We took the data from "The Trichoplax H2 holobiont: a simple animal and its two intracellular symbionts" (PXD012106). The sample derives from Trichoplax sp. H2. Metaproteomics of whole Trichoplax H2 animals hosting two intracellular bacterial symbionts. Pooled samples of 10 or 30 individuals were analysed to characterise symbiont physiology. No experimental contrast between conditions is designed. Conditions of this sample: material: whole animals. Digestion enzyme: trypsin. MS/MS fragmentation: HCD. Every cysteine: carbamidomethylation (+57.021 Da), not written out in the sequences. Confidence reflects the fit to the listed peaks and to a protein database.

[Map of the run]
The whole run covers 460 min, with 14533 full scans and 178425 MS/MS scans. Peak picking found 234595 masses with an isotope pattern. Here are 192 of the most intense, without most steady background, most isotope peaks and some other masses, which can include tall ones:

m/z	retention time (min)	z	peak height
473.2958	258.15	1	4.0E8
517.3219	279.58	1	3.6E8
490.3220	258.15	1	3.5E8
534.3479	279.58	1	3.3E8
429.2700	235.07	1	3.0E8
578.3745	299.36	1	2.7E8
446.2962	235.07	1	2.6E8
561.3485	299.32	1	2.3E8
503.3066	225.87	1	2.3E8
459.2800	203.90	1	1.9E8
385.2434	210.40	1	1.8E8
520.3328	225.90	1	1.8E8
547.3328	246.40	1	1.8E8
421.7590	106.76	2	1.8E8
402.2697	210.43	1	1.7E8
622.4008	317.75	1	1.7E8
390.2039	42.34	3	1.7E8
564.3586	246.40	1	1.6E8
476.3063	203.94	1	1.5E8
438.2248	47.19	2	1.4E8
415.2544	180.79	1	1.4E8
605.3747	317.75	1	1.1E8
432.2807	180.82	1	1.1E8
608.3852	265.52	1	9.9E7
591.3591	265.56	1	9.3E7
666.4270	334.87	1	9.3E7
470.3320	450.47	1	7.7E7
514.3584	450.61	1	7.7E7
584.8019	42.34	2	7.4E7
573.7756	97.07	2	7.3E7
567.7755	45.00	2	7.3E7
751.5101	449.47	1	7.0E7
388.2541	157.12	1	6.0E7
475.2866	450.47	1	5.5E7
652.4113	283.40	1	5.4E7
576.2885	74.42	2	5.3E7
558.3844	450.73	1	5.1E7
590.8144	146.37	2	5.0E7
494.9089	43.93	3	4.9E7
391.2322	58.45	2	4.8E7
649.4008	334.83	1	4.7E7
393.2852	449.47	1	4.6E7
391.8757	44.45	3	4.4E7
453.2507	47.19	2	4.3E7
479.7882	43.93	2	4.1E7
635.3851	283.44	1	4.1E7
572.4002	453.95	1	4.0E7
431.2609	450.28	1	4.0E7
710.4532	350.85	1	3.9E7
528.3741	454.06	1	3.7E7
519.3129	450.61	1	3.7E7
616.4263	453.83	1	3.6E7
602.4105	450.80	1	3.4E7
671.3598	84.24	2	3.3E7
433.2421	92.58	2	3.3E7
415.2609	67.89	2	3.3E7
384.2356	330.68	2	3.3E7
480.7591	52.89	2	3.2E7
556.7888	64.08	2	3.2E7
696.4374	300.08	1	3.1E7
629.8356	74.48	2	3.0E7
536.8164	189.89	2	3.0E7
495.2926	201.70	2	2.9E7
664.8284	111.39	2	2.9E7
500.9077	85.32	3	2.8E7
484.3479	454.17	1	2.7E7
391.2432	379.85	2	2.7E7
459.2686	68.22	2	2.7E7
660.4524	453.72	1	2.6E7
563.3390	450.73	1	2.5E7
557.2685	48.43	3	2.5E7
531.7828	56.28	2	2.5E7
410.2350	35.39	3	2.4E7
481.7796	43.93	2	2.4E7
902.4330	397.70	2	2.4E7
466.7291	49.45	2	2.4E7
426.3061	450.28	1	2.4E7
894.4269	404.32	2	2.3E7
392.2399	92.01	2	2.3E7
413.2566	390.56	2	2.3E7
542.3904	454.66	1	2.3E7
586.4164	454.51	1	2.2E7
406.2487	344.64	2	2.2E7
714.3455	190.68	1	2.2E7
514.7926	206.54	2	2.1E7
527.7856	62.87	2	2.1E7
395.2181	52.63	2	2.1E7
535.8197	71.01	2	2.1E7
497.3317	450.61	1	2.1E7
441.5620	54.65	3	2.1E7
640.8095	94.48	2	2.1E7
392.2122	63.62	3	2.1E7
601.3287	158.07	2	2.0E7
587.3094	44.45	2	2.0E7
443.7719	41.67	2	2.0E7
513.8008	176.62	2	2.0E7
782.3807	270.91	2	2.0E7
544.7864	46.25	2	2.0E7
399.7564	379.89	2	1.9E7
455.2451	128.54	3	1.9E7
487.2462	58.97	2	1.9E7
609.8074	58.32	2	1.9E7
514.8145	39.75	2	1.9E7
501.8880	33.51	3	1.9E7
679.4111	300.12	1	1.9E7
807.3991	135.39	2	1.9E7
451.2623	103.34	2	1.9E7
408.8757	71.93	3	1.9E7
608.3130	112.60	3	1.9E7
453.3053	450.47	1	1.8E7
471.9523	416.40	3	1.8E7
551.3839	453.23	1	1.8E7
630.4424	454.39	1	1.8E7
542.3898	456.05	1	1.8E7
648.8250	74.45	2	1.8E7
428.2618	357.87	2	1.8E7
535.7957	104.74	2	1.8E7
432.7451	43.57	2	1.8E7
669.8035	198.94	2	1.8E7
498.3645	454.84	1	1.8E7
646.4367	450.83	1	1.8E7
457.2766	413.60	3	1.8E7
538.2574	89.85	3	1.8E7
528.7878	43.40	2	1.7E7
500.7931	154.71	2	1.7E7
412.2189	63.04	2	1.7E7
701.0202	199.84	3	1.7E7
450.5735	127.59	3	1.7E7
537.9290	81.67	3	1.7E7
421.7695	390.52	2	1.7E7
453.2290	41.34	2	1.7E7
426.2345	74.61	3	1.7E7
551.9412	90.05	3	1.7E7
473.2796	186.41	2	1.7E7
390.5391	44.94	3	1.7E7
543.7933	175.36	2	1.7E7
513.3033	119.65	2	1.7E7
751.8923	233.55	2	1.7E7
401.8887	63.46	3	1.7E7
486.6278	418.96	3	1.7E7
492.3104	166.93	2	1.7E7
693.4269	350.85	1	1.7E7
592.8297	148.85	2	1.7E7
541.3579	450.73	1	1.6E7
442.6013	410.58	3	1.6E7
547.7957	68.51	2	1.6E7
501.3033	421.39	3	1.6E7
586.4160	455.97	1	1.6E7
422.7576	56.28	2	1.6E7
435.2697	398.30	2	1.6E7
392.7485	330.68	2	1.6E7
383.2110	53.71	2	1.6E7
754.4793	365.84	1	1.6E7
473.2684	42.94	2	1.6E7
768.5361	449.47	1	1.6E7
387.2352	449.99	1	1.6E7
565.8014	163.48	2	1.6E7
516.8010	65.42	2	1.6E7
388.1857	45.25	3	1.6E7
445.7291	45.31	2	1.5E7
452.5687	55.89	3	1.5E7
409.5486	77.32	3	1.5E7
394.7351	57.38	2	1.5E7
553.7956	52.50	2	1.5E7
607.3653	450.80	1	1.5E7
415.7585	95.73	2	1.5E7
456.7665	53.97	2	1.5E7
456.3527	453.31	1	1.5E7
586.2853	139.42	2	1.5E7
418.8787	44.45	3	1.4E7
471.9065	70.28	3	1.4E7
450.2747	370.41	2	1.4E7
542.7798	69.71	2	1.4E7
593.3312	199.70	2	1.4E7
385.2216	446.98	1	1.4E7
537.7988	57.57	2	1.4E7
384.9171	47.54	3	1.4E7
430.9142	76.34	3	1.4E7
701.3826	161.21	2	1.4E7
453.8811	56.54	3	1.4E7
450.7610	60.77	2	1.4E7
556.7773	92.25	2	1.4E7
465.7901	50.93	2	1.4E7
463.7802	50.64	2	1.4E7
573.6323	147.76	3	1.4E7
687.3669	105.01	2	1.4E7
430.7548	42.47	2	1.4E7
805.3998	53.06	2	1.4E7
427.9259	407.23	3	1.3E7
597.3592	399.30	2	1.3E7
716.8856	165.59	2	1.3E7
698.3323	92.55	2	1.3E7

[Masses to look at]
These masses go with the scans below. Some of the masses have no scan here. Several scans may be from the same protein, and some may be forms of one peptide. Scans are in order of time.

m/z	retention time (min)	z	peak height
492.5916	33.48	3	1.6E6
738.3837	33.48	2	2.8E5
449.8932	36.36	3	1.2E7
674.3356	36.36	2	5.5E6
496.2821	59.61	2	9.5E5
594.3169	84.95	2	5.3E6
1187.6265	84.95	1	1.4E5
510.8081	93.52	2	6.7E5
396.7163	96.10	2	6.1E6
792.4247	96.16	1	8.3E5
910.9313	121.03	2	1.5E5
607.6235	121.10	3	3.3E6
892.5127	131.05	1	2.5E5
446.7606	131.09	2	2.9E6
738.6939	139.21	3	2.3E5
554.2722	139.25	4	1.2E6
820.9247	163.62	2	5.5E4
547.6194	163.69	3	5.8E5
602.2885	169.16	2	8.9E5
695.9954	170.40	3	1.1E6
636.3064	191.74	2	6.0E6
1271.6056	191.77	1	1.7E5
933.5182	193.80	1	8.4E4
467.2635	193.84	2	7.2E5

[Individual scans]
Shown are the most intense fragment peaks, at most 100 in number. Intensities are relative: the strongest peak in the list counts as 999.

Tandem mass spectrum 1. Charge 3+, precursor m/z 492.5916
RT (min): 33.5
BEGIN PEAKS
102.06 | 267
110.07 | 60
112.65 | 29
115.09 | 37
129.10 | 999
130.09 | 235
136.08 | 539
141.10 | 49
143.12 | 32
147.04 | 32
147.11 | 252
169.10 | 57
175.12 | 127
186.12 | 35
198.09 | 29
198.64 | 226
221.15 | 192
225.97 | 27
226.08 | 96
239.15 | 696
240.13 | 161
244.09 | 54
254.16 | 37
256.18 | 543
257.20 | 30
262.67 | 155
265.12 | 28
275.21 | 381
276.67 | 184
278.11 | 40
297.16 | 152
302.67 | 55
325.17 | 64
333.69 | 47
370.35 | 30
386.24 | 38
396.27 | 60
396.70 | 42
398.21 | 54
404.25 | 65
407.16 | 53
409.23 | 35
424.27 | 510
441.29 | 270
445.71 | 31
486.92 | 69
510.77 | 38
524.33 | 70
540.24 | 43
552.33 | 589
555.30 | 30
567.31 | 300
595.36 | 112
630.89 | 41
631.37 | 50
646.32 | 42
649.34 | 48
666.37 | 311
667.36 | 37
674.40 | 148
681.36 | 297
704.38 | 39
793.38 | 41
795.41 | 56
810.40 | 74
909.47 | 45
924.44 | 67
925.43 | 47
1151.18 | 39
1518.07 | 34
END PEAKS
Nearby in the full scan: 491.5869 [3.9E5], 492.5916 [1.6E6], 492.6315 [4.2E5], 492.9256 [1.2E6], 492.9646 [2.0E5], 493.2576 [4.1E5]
Explained peaks:
147.11,y_1 +K
275.21,y_2 +K
404.25,y_3 +E
567.31,y_4 +Y
681.36,y_5 +N
810.40,y_6 +E
924.44,y_7 +N
256.18,b_2 +VR
424.27,b_4 +PA
552.33,b_5 +Q
276.67,b_5^2+
666.37,b_6 +N
333.69,b_6^2+
795.41,b_7 +E
398.21,b_7^2+
129.10,y_1-H2O
130.09,y_1-NH3
257.20,y_2-H2O
386.24,y_3-H2O
396.70,y_6-H2O^2+
239.15,b_2-NH3
649.34,b_6-NH3
325.17,b_6-NH3^2+
396.27,a_4
524.33,a_5
486.92,prec-NH3^3+
141.10,int(PA-CO)
169.10,int(PA)
226.08,int(NE-H2O)
244.09,int(NE)
278.11,int(NY)
297.16,int(PAQ)
407.16,int(ENY)
102.06,imm(E)
136.08,imm(Y)
Best match: VRPAQNENYEKK 99%
Protein: FERM domain-containing protein (TRIADDRAFT_64069, B3S275, Trichoplax adhaerens)

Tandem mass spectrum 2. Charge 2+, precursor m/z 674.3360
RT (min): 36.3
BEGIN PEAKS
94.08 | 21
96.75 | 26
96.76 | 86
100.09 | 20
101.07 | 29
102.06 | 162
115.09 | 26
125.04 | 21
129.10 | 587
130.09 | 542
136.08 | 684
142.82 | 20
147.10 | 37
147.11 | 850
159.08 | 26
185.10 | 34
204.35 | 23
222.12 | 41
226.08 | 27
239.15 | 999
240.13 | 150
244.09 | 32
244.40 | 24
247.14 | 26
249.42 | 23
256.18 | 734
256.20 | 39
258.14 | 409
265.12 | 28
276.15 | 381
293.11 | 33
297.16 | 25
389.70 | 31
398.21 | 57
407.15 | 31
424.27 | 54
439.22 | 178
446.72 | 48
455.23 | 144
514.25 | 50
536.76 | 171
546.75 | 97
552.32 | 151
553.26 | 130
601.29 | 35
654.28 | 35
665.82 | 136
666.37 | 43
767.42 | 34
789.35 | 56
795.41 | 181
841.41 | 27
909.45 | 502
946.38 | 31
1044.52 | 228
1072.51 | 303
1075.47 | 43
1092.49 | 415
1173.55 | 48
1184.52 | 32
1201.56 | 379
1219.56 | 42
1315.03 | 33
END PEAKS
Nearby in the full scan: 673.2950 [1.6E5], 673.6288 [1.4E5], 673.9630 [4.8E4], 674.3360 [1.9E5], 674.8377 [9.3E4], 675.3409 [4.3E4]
Compared with scan 1, the neutral mass is about 128.10 Da lighter. Shared peaks include that scan's b_2, b_4, b_5, b_6, b_7, b_7^2+ and y_1. Moved by the same mass: scan 1's y_3 to 276.15 (y_2 here), y_4 to 439.22 (y_3 here), y_5 to 553.26 (y_4 here).
Explained peaks:
147.11,y_1 +K
276.15,y_2 +E
439.22,y_3 +Y
553.26,y_4 +N
1092.49,y_9
546.75,y_9^2+
256.18,b_2 +VR
424.27,b_4 +PA
552.32,b_5 +Q
666.37,b_6 +N
795.41,b_7 +E
398.21,b_7^2+
909.45,b_8 +N
455.23,b_8^2+
1072.51,b_9 +Y
536.76,b_9^2+
1201.56,b_10 +E
601.29,b_10^2+
129.10,y_1-H2O
130.09,y_1-NH3
258.14,y_2-H2O
1075.47,y_9-NH3
239.15,b_2-NH3
389.70,b_7-NH3^2+
446.72,b_8-NH3^2+
767.42,a_7
1044.52,a_9
665.82,prec-NH3^2+
226.08,int(NE-H2O)
244.09,int(NE)
265.12,int(YE-CO)
293.11,int(YE)
297.16,int(PAQ)
407.15,int(ENY)
654.28,int(PAQNEN)
101.07,imm(Q)
102.06,imm(E)
136.08,imm(Y)
Best match: VRPAQNENYEK 99%
Protein: FERM domain-containing protein (TRIADDRAFT_64069, B3S275, Trichoplax adhaerens)

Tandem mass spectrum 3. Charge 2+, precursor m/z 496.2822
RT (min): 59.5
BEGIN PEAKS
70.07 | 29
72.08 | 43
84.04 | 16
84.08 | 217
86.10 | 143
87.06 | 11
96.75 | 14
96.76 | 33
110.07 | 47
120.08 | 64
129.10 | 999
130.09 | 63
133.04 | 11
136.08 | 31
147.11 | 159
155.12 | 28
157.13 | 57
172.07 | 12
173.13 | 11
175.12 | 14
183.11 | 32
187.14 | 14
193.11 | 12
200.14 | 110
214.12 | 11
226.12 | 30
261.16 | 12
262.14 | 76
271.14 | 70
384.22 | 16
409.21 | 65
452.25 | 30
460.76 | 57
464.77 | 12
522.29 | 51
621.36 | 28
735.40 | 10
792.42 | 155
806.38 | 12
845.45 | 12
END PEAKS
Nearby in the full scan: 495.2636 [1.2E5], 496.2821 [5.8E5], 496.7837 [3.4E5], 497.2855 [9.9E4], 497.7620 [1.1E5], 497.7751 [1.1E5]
Explained peaks:
147.11,y_1 +K
262.14,y_2 +D
409.21,y_3 +F
522.29,y_4 +L
621.36,y_5 +V
735.40,y_6 +N
792.42,y_7 +G
460.76,y_8^2+ +K
200.14,b_2 +AK
845.45,b_8
129.10,y_1-H2O
130.09,y_1-NH3
452.25,y_8-NH3^2+
183.11,b_2-NH3
271.14,int(GNV)
384.22,int(GNVL)
72.08,imm(V)
84.08,imm(K-NH3)
86.10,imm(L/I)
87.06,imm(N)
120.08,imm(F)
Best match: AKGNVLFDK 99%
Protein: FERM domain-containing protein (TRIADDRAFT_64069, B3S275, Trichoplax adhaerens)

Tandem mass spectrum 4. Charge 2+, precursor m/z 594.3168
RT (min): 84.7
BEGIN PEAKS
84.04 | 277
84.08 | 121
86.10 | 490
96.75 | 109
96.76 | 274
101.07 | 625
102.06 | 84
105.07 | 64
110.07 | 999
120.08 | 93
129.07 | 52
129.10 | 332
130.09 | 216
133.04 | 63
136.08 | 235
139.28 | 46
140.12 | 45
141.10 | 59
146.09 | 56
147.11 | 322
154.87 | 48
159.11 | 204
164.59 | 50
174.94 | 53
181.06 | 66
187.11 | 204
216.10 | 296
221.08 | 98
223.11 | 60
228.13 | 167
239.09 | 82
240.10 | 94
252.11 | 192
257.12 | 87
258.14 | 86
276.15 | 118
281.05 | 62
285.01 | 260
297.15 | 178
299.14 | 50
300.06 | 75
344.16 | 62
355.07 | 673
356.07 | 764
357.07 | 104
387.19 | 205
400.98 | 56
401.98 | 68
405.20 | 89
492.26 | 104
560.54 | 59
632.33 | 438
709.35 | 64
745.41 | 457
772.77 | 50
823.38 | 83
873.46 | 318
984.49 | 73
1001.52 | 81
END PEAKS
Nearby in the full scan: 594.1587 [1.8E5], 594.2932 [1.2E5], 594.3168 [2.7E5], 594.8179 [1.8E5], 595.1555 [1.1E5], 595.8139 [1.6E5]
Explained peaks:
147.11,y_1 +K
276.15,y_2 +E
405.20,y_3 +E
632.33,y_5 +NL
745.41,y_6 +L
873.46,y_7 +Q
1001.52,y_8 +Q
187.11,b_2 +VS
129.10,y_1-H2O
130.09,y_1-NH3
258.14,y_2-H2O
387.19,y_3-H2O
984.49,y_8-NH3
492.26,y_8-H2O^2+
297.15,b_3-H2O
159.11,a_2
344.16,int(SQQ)
84.04,imm(E-H2O)
84.08,imm(K-NH3)
86.10,imm(L/I)
101.07,imm(Q)
102.06,imm(E)
Best match: VSQQLNLEEK 99%
Protein: FERM domain-containing protein (TRIADDRAFT_64069, B3S275, Trichoplax adhaerens)

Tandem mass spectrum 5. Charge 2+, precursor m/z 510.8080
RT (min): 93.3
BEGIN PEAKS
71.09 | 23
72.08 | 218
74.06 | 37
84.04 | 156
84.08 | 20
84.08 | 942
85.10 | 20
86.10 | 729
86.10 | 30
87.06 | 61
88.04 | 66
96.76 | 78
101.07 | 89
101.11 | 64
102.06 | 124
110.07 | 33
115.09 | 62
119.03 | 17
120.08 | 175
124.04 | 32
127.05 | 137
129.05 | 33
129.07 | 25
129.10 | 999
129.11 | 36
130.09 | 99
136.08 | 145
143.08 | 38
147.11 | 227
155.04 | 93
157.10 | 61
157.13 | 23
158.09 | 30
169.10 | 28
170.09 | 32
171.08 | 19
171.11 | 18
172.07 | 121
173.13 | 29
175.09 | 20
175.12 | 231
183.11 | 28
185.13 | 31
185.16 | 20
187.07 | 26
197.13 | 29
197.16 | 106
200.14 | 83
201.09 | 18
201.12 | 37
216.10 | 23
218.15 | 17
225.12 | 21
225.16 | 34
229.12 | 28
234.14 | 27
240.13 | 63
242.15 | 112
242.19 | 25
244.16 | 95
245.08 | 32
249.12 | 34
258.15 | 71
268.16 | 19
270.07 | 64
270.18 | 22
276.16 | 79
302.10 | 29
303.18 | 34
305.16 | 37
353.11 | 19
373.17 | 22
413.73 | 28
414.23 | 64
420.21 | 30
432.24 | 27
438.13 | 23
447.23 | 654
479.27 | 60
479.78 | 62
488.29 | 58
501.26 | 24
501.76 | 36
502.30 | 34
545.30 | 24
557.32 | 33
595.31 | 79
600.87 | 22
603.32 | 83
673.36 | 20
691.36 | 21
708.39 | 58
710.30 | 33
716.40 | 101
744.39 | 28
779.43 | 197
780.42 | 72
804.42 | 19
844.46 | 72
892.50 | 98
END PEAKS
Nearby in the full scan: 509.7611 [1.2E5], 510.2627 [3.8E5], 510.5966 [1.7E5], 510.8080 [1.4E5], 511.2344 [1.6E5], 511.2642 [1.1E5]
Explained peaks:
147.11,y_1 +K
276.16,y_2 +E
432.24,y_4 +GV
595.31,y_5 +Y
708.39,y_6 +L
779.43,y_7 +A
242.19,b_2 +KL
129.10,y_1-H2O
130.09,y_1-NH3
258.15,y_2-H2O
691.36,y_6-NH3
225.16,b_2-NH3
101.11,a_1
502.30,prec-NH3^2+
72.08,imm(V)
84.04,imm(E-H2O)
84.08,imm(K-NH3)
86.10,imm(L/I)
102.06,imm(E)
136.08,imm(Y)
Best match: KLALYGVEK 99%
Protein: FERM domain-containing protein (TRIADDRAFT_64069, B3S275, Trichoplax adhaerens)

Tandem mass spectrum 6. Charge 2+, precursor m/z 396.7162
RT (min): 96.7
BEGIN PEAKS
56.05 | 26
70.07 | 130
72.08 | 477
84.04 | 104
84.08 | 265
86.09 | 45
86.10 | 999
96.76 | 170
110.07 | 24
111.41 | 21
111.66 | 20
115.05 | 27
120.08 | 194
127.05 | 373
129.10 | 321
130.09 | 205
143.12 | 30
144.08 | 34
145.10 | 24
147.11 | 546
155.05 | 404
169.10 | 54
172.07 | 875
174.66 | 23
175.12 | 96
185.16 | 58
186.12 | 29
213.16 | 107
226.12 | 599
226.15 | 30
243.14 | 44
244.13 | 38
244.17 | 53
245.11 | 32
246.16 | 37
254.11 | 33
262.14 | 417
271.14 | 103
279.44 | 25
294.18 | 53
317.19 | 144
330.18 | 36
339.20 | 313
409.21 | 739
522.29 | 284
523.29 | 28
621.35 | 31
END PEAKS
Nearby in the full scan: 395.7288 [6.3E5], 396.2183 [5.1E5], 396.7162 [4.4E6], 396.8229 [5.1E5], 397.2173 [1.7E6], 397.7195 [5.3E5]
Compared with scan 3, this peptide measures about 199.13 Da lighter. Shared peaks include that scan's y_1, y_2, y_3, y_4 and y_5.
Explained peaks:
147.11,y_1 +K
262.14,y_2 +D
409.21,y_3 +F
522.29,y_4 +L
621.35,y_5 +V
172.07,b_2 +GN
271.14,b_3 +V
129.10,y_1-H2O
130.09,y_1-NH3
244.13,y_2-H2O
245.11,y_2-NH3
155.05,b_2-NH3
254.11,b_3-NH3
144.08,a_2
243.14,a_3
185.16,int(VL-CO)
213.16,int(VL)
72.08,imm(V)
84.08,imm(K-NH3)
86.10,imm(L/I)
120.08,imm(F)
Best match: GNVLFDK 99%
Protein: FERM domain-containing protein (TRIADDRAFT_64069, B3S275, Trichoplax adhaerens)

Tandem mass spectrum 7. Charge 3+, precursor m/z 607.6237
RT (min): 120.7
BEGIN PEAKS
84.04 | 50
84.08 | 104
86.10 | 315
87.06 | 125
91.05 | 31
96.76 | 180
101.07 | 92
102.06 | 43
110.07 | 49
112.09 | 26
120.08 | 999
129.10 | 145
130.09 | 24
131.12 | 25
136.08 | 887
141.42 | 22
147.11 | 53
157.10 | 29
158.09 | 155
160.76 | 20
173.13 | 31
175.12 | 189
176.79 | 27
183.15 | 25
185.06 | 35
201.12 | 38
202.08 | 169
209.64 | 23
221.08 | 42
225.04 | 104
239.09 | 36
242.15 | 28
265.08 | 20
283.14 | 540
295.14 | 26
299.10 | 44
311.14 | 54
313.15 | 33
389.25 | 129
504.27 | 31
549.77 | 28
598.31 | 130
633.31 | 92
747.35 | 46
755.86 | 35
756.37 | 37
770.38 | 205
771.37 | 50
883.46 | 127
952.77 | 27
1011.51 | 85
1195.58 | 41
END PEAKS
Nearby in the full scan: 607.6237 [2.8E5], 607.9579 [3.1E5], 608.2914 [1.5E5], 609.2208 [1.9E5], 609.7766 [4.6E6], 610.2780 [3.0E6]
Explained peaks:
175.12,y_1 +R
389.25,y_3 +IT
504.27,y_4 +D
633.31,y_5 +E
770.38,y_6 +H
883.46,y_7 +L
1011.51,y_8 +Q
549.77,y_9^2+ +S
1195.58,y_10 +P
598.31,y_10^2+
755.86,y_13^2+ +SNN
311.14,b_2 +FY
158.09,y_1-NH3
747.35,y_13-NH3^2+
283.14,a_2
202.08,int(SN)
242.15,int(QL)
295.14,int(PSQ-H2O)
313.15,int(PSQ)
84.04,imm(E-H2O)
86.10,imm(L/I)
87.06,imm(N)
101.07,imm(Q)
102.06,imm(E)
110.07,imm(H)
112.09,imm(R-NH3)
120.08,imm(F)
136.08,imm(Y)
756.37,y_13^2+ iso1
Best match: FYSNNPSQLHEDITR 99%
Protein: FERM domain-containing protein (TRIADDRAFT_64069, B3S275, Trichoplax adhaerens)

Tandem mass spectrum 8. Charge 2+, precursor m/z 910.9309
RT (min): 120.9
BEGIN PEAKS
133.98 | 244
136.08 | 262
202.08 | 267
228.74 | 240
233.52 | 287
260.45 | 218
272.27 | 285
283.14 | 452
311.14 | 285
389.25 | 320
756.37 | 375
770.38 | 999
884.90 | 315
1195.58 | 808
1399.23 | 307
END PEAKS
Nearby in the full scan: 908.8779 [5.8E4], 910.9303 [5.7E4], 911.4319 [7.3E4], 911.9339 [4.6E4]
The same neutral mass as scan 7, in a different charge state and at about the same time. Recurring here: that scan's b_2, y_3, y_6 and y_10.
Explained peaks:
389.25,y_3 +ITR
770.38,y_6 +HED
1195.58,y_10
311.14,b_2 +FY
283.14,a_2
202.08,int(SN)
136.08,imm(Y)
Best match: FYSNNPSQLHEDITR 90%
Protein: FERM domain-containing protein (TRIADDRAFT_64069, B3S275, Trichoplax adhaerens)

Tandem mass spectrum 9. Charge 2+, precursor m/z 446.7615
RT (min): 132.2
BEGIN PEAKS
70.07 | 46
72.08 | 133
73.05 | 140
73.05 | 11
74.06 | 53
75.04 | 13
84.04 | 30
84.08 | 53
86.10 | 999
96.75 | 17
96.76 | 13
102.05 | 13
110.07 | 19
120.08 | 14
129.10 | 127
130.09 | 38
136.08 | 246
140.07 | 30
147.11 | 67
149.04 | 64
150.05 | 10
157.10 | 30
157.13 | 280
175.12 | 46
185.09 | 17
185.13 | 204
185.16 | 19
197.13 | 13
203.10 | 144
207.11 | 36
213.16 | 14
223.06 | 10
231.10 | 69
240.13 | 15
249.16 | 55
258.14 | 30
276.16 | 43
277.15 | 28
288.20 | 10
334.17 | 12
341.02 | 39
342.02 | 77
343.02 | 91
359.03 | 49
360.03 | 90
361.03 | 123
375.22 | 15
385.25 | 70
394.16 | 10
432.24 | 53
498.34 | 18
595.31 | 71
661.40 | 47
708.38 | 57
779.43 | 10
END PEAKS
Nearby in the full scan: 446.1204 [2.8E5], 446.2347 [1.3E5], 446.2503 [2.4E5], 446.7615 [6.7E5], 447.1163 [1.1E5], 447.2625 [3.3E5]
Relative to scan 5, this peptide measures about 128.09 Da lighter. Shared peaks include scan 5's y_1, y_2, y_4, y_5, y_6 and y_7.
Explained peaks:
147.11,y_1 +K
276.16,y_2 +E
375.22,y_3 +V
432.24,y_4 +G
595.31,y_5 +Y
708.38,y_6 +L
779.43,y_7 +A
185.13,b_2 +LA
129.10,y_1-H2O
130.09,y_1-NH3
258.14,y_2-H2O
157.13,a_2
157.10,int(GV)
249.16,int(LY-CO)
277.15,int(LY)
72.08,imm(V)
84.04,imm(E-H2O)
84.08,imm(K-NH3)
86.10,imm(L/I)
102.05,imm(E)
136.08,imm(Y)
Best match: LALYGVEK 99%
Protein: FERM domain-containing protein (TRIADDRAFT_64069, B3S275, Trichoplax adhaerens)

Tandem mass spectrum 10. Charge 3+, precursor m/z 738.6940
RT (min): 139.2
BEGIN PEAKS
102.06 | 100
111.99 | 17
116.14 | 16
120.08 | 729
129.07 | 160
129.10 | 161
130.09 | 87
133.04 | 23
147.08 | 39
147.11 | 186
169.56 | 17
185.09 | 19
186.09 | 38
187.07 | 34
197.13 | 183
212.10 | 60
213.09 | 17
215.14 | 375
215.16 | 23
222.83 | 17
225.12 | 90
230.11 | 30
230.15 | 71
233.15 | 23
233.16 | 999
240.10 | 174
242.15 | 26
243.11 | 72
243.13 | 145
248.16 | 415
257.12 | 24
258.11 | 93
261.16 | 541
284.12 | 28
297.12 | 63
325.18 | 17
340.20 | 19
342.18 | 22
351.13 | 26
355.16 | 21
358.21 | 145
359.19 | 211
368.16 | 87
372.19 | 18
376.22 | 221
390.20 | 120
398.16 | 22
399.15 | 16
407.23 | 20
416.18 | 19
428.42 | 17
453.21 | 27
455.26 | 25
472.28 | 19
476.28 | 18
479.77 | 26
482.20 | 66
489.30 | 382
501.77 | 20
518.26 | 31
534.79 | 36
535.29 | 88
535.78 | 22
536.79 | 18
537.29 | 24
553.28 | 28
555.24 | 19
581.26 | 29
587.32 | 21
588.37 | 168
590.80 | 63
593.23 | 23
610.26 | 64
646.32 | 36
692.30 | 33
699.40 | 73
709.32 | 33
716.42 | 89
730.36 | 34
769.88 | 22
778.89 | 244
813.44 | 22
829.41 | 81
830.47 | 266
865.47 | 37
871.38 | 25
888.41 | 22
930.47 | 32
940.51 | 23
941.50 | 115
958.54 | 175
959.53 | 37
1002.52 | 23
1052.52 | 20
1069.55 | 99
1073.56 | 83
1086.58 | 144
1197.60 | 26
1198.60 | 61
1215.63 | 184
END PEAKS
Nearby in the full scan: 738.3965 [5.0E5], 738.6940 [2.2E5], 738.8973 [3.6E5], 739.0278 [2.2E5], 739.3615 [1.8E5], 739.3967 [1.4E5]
Explained peaks:
147.11,y_1 +K
476.28,y_4 +NSK
865.47,y_7 +FLE
1002.52,y_8 +H
501.77,y_8^2+
1073.56,y_9 +A
537.29,y_9^2+
730.36,y_13^2+
778.89,y_14^2+ +P
829.41,y_15^2+ +T
243.13,b_2 +EI
129.10,y_1-H2O
130.09,y_1-NH3
587.32,y_5-H2O
769.88,y_14-H2O^2+
225.12,b_2-H2O
102.06,a_1
215.14,a_2
258.11,int(ADA)
284.12,int(PAD)
416.18,int(EGQT)
555.24,int(PADAEA)
120.08,imm(F)
Best match: EIEGQTPADAEAHFLENSKK 90%
Protein: FERM domain-containing protein (TRIADDRAFT_64069, B3S275, Trichoplax adhaerens)
Probable co-eluting peptide: FLEQQNQVLQTK (2+, m/z 738.40): y_2 248.16, b_2 261.16, y_3 376.22, b_3 390.20, y_4 489.30, b_4 518.26, y_5 588.37, b_5 646.32, y_6 716.42, y_7 830.47, y_10 1215.63

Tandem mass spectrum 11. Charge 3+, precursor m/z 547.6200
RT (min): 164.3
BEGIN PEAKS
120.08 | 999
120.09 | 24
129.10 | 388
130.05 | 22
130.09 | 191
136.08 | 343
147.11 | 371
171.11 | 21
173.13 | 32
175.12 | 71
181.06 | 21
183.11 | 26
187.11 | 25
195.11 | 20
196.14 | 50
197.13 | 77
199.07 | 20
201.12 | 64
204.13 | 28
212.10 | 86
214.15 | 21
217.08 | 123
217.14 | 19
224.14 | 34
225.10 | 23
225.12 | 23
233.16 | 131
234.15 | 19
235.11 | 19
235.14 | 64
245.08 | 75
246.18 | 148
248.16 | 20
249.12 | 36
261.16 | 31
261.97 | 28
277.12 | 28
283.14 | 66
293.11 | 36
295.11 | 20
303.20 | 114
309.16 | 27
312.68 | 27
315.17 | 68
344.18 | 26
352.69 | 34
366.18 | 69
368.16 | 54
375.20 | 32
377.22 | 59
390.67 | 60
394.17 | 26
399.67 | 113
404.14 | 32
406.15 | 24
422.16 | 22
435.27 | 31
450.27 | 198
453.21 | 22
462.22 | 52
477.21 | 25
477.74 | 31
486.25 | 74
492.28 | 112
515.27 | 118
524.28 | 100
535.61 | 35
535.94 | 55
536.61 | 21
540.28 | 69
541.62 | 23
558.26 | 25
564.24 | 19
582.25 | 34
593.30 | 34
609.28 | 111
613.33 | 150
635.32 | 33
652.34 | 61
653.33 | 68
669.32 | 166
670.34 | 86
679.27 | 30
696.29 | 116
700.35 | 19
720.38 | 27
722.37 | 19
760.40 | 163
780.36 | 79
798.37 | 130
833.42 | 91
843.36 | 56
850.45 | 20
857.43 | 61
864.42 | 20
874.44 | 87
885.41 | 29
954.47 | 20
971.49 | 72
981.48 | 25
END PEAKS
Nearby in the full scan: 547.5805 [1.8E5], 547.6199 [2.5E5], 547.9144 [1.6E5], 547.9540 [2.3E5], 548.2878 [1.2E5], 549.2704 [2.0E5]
Explained peaks:
147.11,y_1 +K
246.18,y_2 +V
303.20,y_3 +G
450.27,y_4 +F
613.33,y_5 +Y
760.40,y_6 +F
874.44,y_7 +N
971.49,y_8 +P
486.25,y_8^2+
700.35,y_12^2+
129.10,y_1-H2O
130.09,y_1-NH3
954.47,y_8-NH3
477.74,y_8-NH3^2+
224.14,b_2-H2O
225.12,b_2-NH3
524.28,b_5-NH3
652.34,b_6-H2O
653.33,b_6-NH3
375.20,b_7-H2O^2+
864.42,b_8-NH3
214.15,a_2
541.62,prec-H2O^3+
212.10,int(PN)
368.16,int(YFG)
120.08,imm(F)
136.08,imm(Y)
Best match: QLKGNEPNFYFGVK 99%
Protein: FERM domain-containing protein (TRIADDRAFT_64069, B3S275, Trichoplax adhaerens)

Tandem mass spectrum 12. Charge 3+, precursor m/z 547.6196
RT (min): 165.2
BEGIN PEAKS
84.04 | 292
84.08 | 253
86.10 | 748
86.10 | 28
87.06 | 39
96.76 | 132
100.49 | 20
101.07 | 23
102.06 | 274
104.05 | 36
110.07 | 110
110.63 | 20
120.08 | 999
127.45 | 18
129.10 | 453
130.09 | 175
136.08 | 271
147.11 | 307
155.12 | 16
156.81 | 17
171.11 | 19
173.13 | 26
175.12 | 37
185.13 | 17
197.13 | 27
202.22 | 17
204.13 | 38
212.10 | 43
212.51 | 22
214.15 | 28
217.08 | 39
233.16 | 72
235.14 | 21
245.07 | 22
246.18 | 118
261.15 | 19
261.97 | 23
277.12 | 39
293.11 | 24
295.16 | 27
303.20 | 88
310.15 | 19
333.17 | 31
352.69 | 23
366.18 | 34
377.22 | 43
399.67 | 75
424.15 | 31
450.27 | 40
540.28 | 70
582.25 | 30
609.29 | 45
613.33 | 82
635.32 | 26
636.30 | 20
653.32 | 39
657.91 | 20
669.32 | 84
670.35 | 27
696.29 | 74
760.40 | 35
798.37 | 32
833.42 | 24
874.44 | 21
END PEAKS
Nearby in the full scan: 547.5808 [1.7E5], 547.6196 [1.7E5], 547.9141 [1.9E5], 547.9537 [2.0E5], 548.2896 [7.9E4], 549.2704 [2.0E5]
Same precursor as scan 11. Recurring here: scan 11's y_1, y_2, y_3, y_4, y_5, y_6 and y_7.
Explained peaks:
147.11,y_1 +K
246.18,y_2 +V
303.20,y_3 +G
450.27,y_4 +F
613.33,y_5 +Y
760.40,y_6 +F
874.44,y_7 +N
636.30,y_11^2+
670.35,b_6
129.10,y_1-H2O
130.09,y_1-NH3
653.32,b_6-NH3
101.07,a_1
214.15,a_2
212.10,int(PN)
84.04,imm(E-H2O)
84.08,imm(K-NH3)
86.10,imm(L/I)
87.06,imm(N)
102.06,imm(E)
120.08,imm(F)
136.08,imm(Y)
Best match: QLKGNEPNFYFGVK 99%
Protein: FERM domain-containing protein (TRIADDRAFT_64069, B3S275, Trichoplax adhaerens)

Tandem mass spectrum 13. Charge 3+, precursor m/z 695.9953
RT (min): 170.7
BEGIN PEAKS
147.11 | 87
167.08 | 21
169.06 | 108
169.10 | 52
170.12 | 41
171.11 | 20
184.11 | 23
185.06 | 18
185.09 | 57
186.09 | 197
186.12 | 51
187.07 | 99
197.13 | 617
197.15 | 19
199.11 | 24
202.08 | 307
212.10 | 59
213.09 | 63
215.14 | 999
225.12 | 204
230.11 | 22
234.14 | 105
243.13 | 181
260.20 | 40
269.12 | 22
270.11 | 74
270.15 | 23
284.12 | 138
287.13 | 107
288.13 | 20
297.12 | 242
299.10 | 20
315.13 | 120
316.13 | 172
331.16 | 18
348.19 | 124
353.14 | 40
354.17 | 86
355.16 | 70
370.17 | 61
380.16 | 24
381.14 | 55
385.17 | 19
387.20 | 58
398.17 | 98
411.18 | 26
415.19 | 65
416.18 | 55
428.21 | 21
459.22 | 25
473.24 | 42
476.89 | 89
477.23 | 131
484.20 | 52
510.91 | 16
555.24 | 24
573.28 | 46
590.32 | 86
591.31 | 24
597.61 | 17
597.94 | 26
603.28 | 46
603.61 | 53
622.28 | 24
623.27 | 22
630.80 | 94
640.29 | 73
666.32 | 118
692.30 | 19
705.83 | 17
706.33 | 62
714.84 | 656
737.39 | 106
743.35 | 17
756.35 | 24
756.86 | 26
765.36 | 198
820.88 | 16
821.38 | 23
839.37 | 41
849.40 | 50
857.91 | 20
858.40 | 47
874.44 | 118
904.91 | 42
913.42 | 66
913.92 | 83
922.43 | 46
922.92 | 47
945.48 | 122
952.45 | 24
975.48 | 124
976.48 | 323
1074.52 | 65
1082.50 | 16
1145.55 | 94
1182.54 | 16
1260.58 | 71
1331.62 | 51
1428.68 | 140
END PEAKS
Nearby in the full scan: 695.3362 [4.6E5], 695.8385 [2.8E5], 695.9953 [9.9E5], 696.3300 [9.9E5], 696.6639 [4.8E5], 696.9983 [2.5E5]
Relative to scan 10, this peptide measures about 128.10 Da lighter. Shared peaks include that scan's b_2 and y_1. Shifted by that mass, divided by the ion's charge: that scan's y_4 to 348.19 (y_3 here), y_7 to 737.39 (y_6 here), y_8 to 874.44 (y_7 here), y_9 to 945.48 (y_8 here), y_9^2+ to 473.24 (y_8^2+ here).
Explained peaks:
147.11,y_1 +K
234.14,y_2 +S
348.19,y_3 +N
477.23,y_4 +E
590.32,y_5 +L
737.39,y_6 +F
874.44,y_7 +H
945.48,y_8 +A
473.24,y_8^2+
1074.52,y_9 +E
1145.55,y_10 +A
573.28,y_10^2+
1260.58,y_11 +D
630.80,y_11^2+
1331.62,y_12 +A
666.32,y_12^2+
1428.68,y_13 +P
714.84,y_13^2+
765.36,y_14^2+ +T
857.91,y_16^2+ +GQ
922.43,y_17^2+ +E
243.13,b_2 +EI
331.16,y_3-NH3
459.22,y_4-H2O
230.11,y_4-H2O^2+
622.28,y_11-NH3^2+
705.83,y_13-H2O^2+
706.33,y_13-NH3^2+
756.35,y_14-H2O^2+
820.88,y_15-NH3^2+
849.40,y_16-NH3^2+
913.42,y_17-H2O^2+
913.92,y_17-NH3^2+
225.12,b_2-H2O
354.17,b_3-H2O
411.18,b_4-H2O
640.29,b_6-H2O
215.14,a_2
169.06,int(EG-H2O)
169.10,int(PA)
171.11,int(TP-CO)
186.09,int(GQ)
187.07,int(EG)
199.11,int(TP)
202.08,int(NS)
269.12,int(GQT-H2O)
270.15,int(TPA)
284.12,int(PAD)
287.13,int(GQT)
297.12,int(EGQ-H2O)
315.13,int(EGQ)
355.16,int(PADA)
385.17,int(TPAD)
428.21,int(IEGQ)
484.20,int(PADAE)
555.24,int(PADAEA)
821.38,y_15-NH3^2+ iso1
Best match: EIEGQTPADAEAHFLENSK 99%
Protein: FERM domain-containing protein (TRIADDRAFT_64069, B3S275, Trichoplax adhaerens)

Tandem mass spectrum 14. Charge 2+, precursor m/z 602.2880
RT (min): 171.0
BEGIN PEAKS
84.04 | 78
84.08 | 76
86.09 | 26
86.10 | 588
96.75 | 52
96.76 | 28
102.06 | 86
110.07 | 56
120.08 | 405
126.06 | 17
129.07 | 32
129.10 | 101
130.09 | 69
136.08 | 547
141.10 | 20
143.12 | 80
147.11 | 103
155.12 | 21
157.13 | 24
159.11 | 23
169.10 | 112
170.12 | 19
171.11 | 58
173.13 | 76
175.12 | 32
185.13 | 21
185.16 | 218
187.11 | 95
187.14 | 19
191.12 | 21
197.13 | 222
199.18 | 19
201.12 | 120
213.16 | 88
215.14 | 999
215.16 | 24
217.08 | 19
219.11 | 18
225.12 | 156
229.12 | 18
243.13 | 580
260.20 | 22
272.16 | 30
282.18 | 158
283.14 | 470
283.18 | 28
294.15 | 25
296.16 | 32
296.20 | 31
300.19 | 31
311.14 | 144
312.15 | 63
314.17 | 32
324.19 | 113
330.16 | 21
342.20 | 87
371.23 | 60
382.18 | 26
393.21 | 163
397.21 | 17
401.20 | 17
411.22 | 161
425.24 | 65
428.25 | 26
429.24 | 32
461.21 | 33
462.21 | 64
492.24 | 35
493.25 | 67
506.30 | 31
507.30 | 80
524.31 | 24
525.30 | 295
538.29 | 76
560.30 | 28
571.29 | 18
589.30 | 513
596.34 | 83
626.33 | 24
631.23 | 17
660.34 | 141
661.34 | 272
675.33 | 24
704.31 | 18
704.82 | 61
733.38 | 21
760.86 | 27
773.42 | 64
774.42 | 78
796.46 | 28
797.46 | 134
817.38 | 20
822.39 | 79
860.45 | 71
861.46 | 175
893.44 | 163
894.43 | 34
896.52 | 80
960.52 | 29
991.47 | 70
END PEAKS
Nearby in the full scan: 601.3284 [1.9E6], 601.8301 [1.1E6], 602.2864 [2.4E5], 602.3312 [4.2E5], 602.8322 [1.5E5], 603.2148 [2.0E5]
Explained peaks:
147.11,y_1 +K
560.30,y_5
675.33,y_6 +D
822.39,y_7 +F
893.44,y_8 +A
311.14,b_2 +YF
382.18,b_3 +A
129.10,y_1-H2O
130.09,y_1-NH3
300.19,y_3-NH3
428.25,y_4-H2O
429.24,y_4-NH3
283.14,a_2
84.04,imm(E-H2O)
84.08,imm(K-NH3)
102.06,imm(E)
120.08,imm(F)
136.08,imm(Y)
Best match: YFAFDNEAVK 99%
Protein: FERM domain-containing protein (TRIADDRAFT_64069, B3S275, Trichoplax adhaerens)
Probable co-eluting peptide: EIVSLAPPTM[Oxidation]K (2+, m/z 601.33): b_2 243.13, y_2 294.15, b_3 342.20, y_4 492.24, y_5 589.30, y_7 773.42, y_8 860.45

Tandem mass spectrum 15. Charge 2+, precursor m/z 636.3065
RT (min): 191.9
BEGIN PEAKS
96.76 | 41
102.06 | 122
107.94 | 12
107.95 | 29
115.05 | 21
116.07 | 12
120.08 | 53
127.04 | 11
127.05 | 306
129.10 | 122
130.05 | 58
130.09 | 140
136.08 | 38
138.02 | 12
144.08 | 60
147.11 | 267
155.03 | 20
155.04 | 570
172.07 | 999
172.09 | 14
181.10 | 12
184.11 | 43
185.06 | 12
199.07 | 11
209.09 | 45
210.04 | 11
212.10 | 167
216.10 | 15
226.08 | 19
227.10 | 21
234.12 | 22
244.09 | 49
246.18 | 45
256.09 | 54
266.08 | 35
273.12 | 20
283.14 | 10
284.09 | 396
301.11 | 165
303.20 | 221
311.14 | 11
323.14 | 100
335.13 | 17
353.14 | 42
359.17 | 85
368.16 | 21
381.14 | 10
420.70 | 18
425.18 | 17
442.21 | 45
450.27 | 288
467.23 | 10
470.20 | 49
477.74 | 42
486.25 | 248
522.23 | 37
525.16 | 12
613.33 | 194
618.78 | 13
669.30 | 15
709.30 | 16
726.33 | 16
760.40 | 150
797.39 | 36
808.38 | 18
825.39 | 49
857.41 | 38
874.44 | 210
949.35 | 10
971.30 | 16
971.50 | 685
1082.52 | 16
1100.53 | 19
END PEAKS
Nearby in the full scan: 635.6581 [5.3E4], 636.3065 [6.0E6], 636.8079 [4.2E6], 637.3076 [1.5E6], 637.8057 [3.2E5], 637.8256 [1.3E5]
Compared with scan 12, the neutral mass is about 369.24 Da lighter. Shared peaks include that scan's y_1, y_2, y_3, y_4, y_5, y_6 and y_7. Shifted by that mass: that scan's b_6 to 301.11 (b_3 here).
Explained peaks:
147.11,y_1 +K
246.18,y_2 +V
303.20,y_3 +G
450.27,y_4 +F
613.33,y_5 +Y
760.40,y_6 +F
874.44,y_7 +N
971.50,y_8 +P
486.25,y_8^2+
172.07,b_2 +GN
301.11,b_3 +E
129.10,y_1-H2O
130.09,y_1-NH3
857.41,y_7-NH3
477.74,y_8-NH3^2+
1082.52,y_9-H2O
155.04,b_2-NH3
284.09,b_3-NH3
381.14,b_4-NH3
144.08,a_2
273.12,a_3
184.11,int(PN-CO)
209.09,int(EP-H2O)
212.10,int(PN)
216.10,int(NE-CO)
226.08,int(NE-H2O)
227.10,int(EP)
244.09,int(NE)
283.14,int(FY-CO)
311.14,int(FY)
359.17,int(PNF)
368.16,int(YFG)
425.18,int(NFY)
522.23,int(PNFY)
669.30,int(PNFYF)
102.06,imm(E)
120.08,imm(F)
136.08,imm(Y)
Best match: GNEPNFYFGVK 99%
Protein: FERM domain-containing protein (TRIADDRAFT_64069, B3S275, Trichoplax adhaerens)

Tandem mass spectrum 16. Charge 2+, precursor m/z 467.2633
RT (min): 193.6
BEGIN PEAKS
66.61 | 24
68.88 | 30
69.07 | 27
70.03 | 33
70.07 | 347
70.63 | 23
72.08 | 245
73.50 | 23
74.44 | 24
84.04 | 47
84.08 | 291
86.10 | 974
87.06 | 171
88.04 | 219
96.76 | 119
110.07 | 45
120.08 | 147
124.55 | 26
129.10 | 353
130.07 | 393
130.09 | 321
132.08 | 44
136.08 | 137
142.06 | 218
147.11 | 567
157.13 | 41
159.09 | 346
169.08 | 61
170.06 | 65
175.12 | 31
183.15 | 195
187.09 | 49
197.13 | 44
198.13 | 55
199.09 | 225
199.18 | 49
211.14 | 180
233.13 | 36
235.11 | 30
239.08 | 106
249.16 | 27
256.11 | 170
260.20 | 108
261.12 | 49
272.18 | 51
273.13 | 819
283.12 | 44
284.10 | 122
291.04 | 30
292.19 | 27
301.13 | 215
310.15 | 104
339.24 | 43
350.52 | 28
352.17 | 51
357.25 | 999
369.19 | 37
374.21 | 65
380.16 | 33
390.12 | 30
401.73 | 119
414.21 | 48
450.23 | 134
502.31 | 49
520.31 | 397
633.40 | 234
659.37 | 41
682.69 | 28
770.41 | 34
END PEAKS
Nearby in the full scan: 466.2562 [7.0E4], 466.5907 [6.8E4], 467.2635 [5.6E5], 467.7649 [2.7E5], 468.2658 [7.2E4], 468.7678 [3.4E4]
Explained peaks:
147.11,y_1 +K
260.20,y_2 +L
357.25,y_3 +P
520.31,y_4 +Y
633.40,y_5 +I
301.13,b_2 +NW
414.21,b_3 +I
129.10,y_1-H2O
130.09,y_1-NH3
339.24,y_3-H2O
401.73,y_6-NH3^2+
283.12,b_2-H2O
284.10,b_2-NH3
87.06,a_1
273.13,a_2
183.15,int(PL-CO)
211.14,int(PL)
233.13,int(YP-CO)
261.12,int(YP)
374.21,int(IYP)
70.07,imm(P)
84.08,imm(K-NH3)
86.10,imm(L/I)
136.08,imm(Y)
159.09,imm(W)
Best match: NWIYPLK 99%
Protein: FERM domain-containing protein (TRIADDRAFT_64069, B3S275, Trichoplax adhaerens)

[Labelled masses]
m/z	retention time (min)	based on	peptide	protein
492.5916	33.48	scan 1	VRPAQNENYEKK	FERM domain-containing protein (B3S275)
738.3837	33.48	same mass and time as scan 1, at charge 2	VRPAQNENYEKK	FERM domain-containing protein (B3S275)
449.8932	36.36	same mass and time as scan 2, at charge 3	VRPAQNENYEK	FERM domain-containing protein (B3S275)
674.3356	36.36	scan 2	VRPAQNENYEK	FERM domain-containing protein (B3S275)
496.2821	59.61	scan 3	AKGNVLFDK	FERM domain-containing protein (B3S275)
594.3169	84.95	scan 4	VSQQLNLEEK	FERM domain-containing protein (B3S275)
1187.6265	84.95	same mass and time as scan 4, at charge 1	VSQQLNLEEK	FERM domain-containing protein (B3S275)
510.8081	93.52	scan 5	KLALYGVEK	FERM domain-containing protein (B3S275)
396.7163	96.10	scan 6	GNVLFDK	FERM domain-containing protein (B3S275)
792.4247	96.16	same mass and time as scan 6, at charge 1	GNVLFDK	FERM domain-containing protein (B3S275)
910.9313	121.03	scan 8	FYSNNPSQLHEDITR	FERM domain-containing protein (B3S275)
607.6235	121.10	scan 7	FYSNNPSQLHEDITR	FERM domain-containing protein (B3S275)
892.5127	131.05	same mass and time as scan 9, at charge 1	LALYGVEK	FERM domain-containing protein (B3S275)
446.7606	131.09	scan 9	LALYGVEK	FERM domain-containing protein (B3S275)
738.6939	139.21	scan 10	EIEGQTPADAEAHFLENSKK	FERM domain-containing protein (B3S275)
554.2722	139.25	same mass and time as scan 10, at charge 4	EIEGQTPADAEAHFLENSKK	FERM domain-containing protein (B3S275)
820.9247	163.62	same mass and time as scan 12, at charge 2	QLKGNEPNFYFGVK	FERM domain-containing protein (B3S275)
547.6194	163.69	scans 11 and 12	QLKGNEPNFYFGVK	FERM domain-containing protein (B3S275)
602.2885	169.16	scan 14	YFAFDNEAVK	FERM domain-containing protein (B3S275)
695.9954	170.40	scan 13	EIEGQTPADAEAHFLENSK	FERM domain-containing protein (B3S275)
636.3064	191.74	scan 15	GNEPNFYFGVK	FERM domain-containing protein (B3S275)
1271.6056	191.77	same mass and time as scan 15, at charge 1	GNEPNFYFGVK	FERM domain-containing protein (B3S275)
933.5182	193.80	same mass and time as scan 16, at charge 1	NWIYPLK	FERM domain-containing protein (B3S275)
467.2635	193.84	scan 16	NWIYPLK	FERM domain-containing protein (B3S275)

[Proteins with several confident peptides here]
- Scans 1, 2, 3, 4, 5, 6, 7, 8, 9, 10, 11, 12, 13, 14, 15 and 16: 14 peptides of FERM domain-containing protein (TRIADDRAFT_64069, B3S275, Trichoplax adhaerens). These scans cover residues 5-23, 38-44, 49-77, 135-172 and 213-224 of its 395 residues.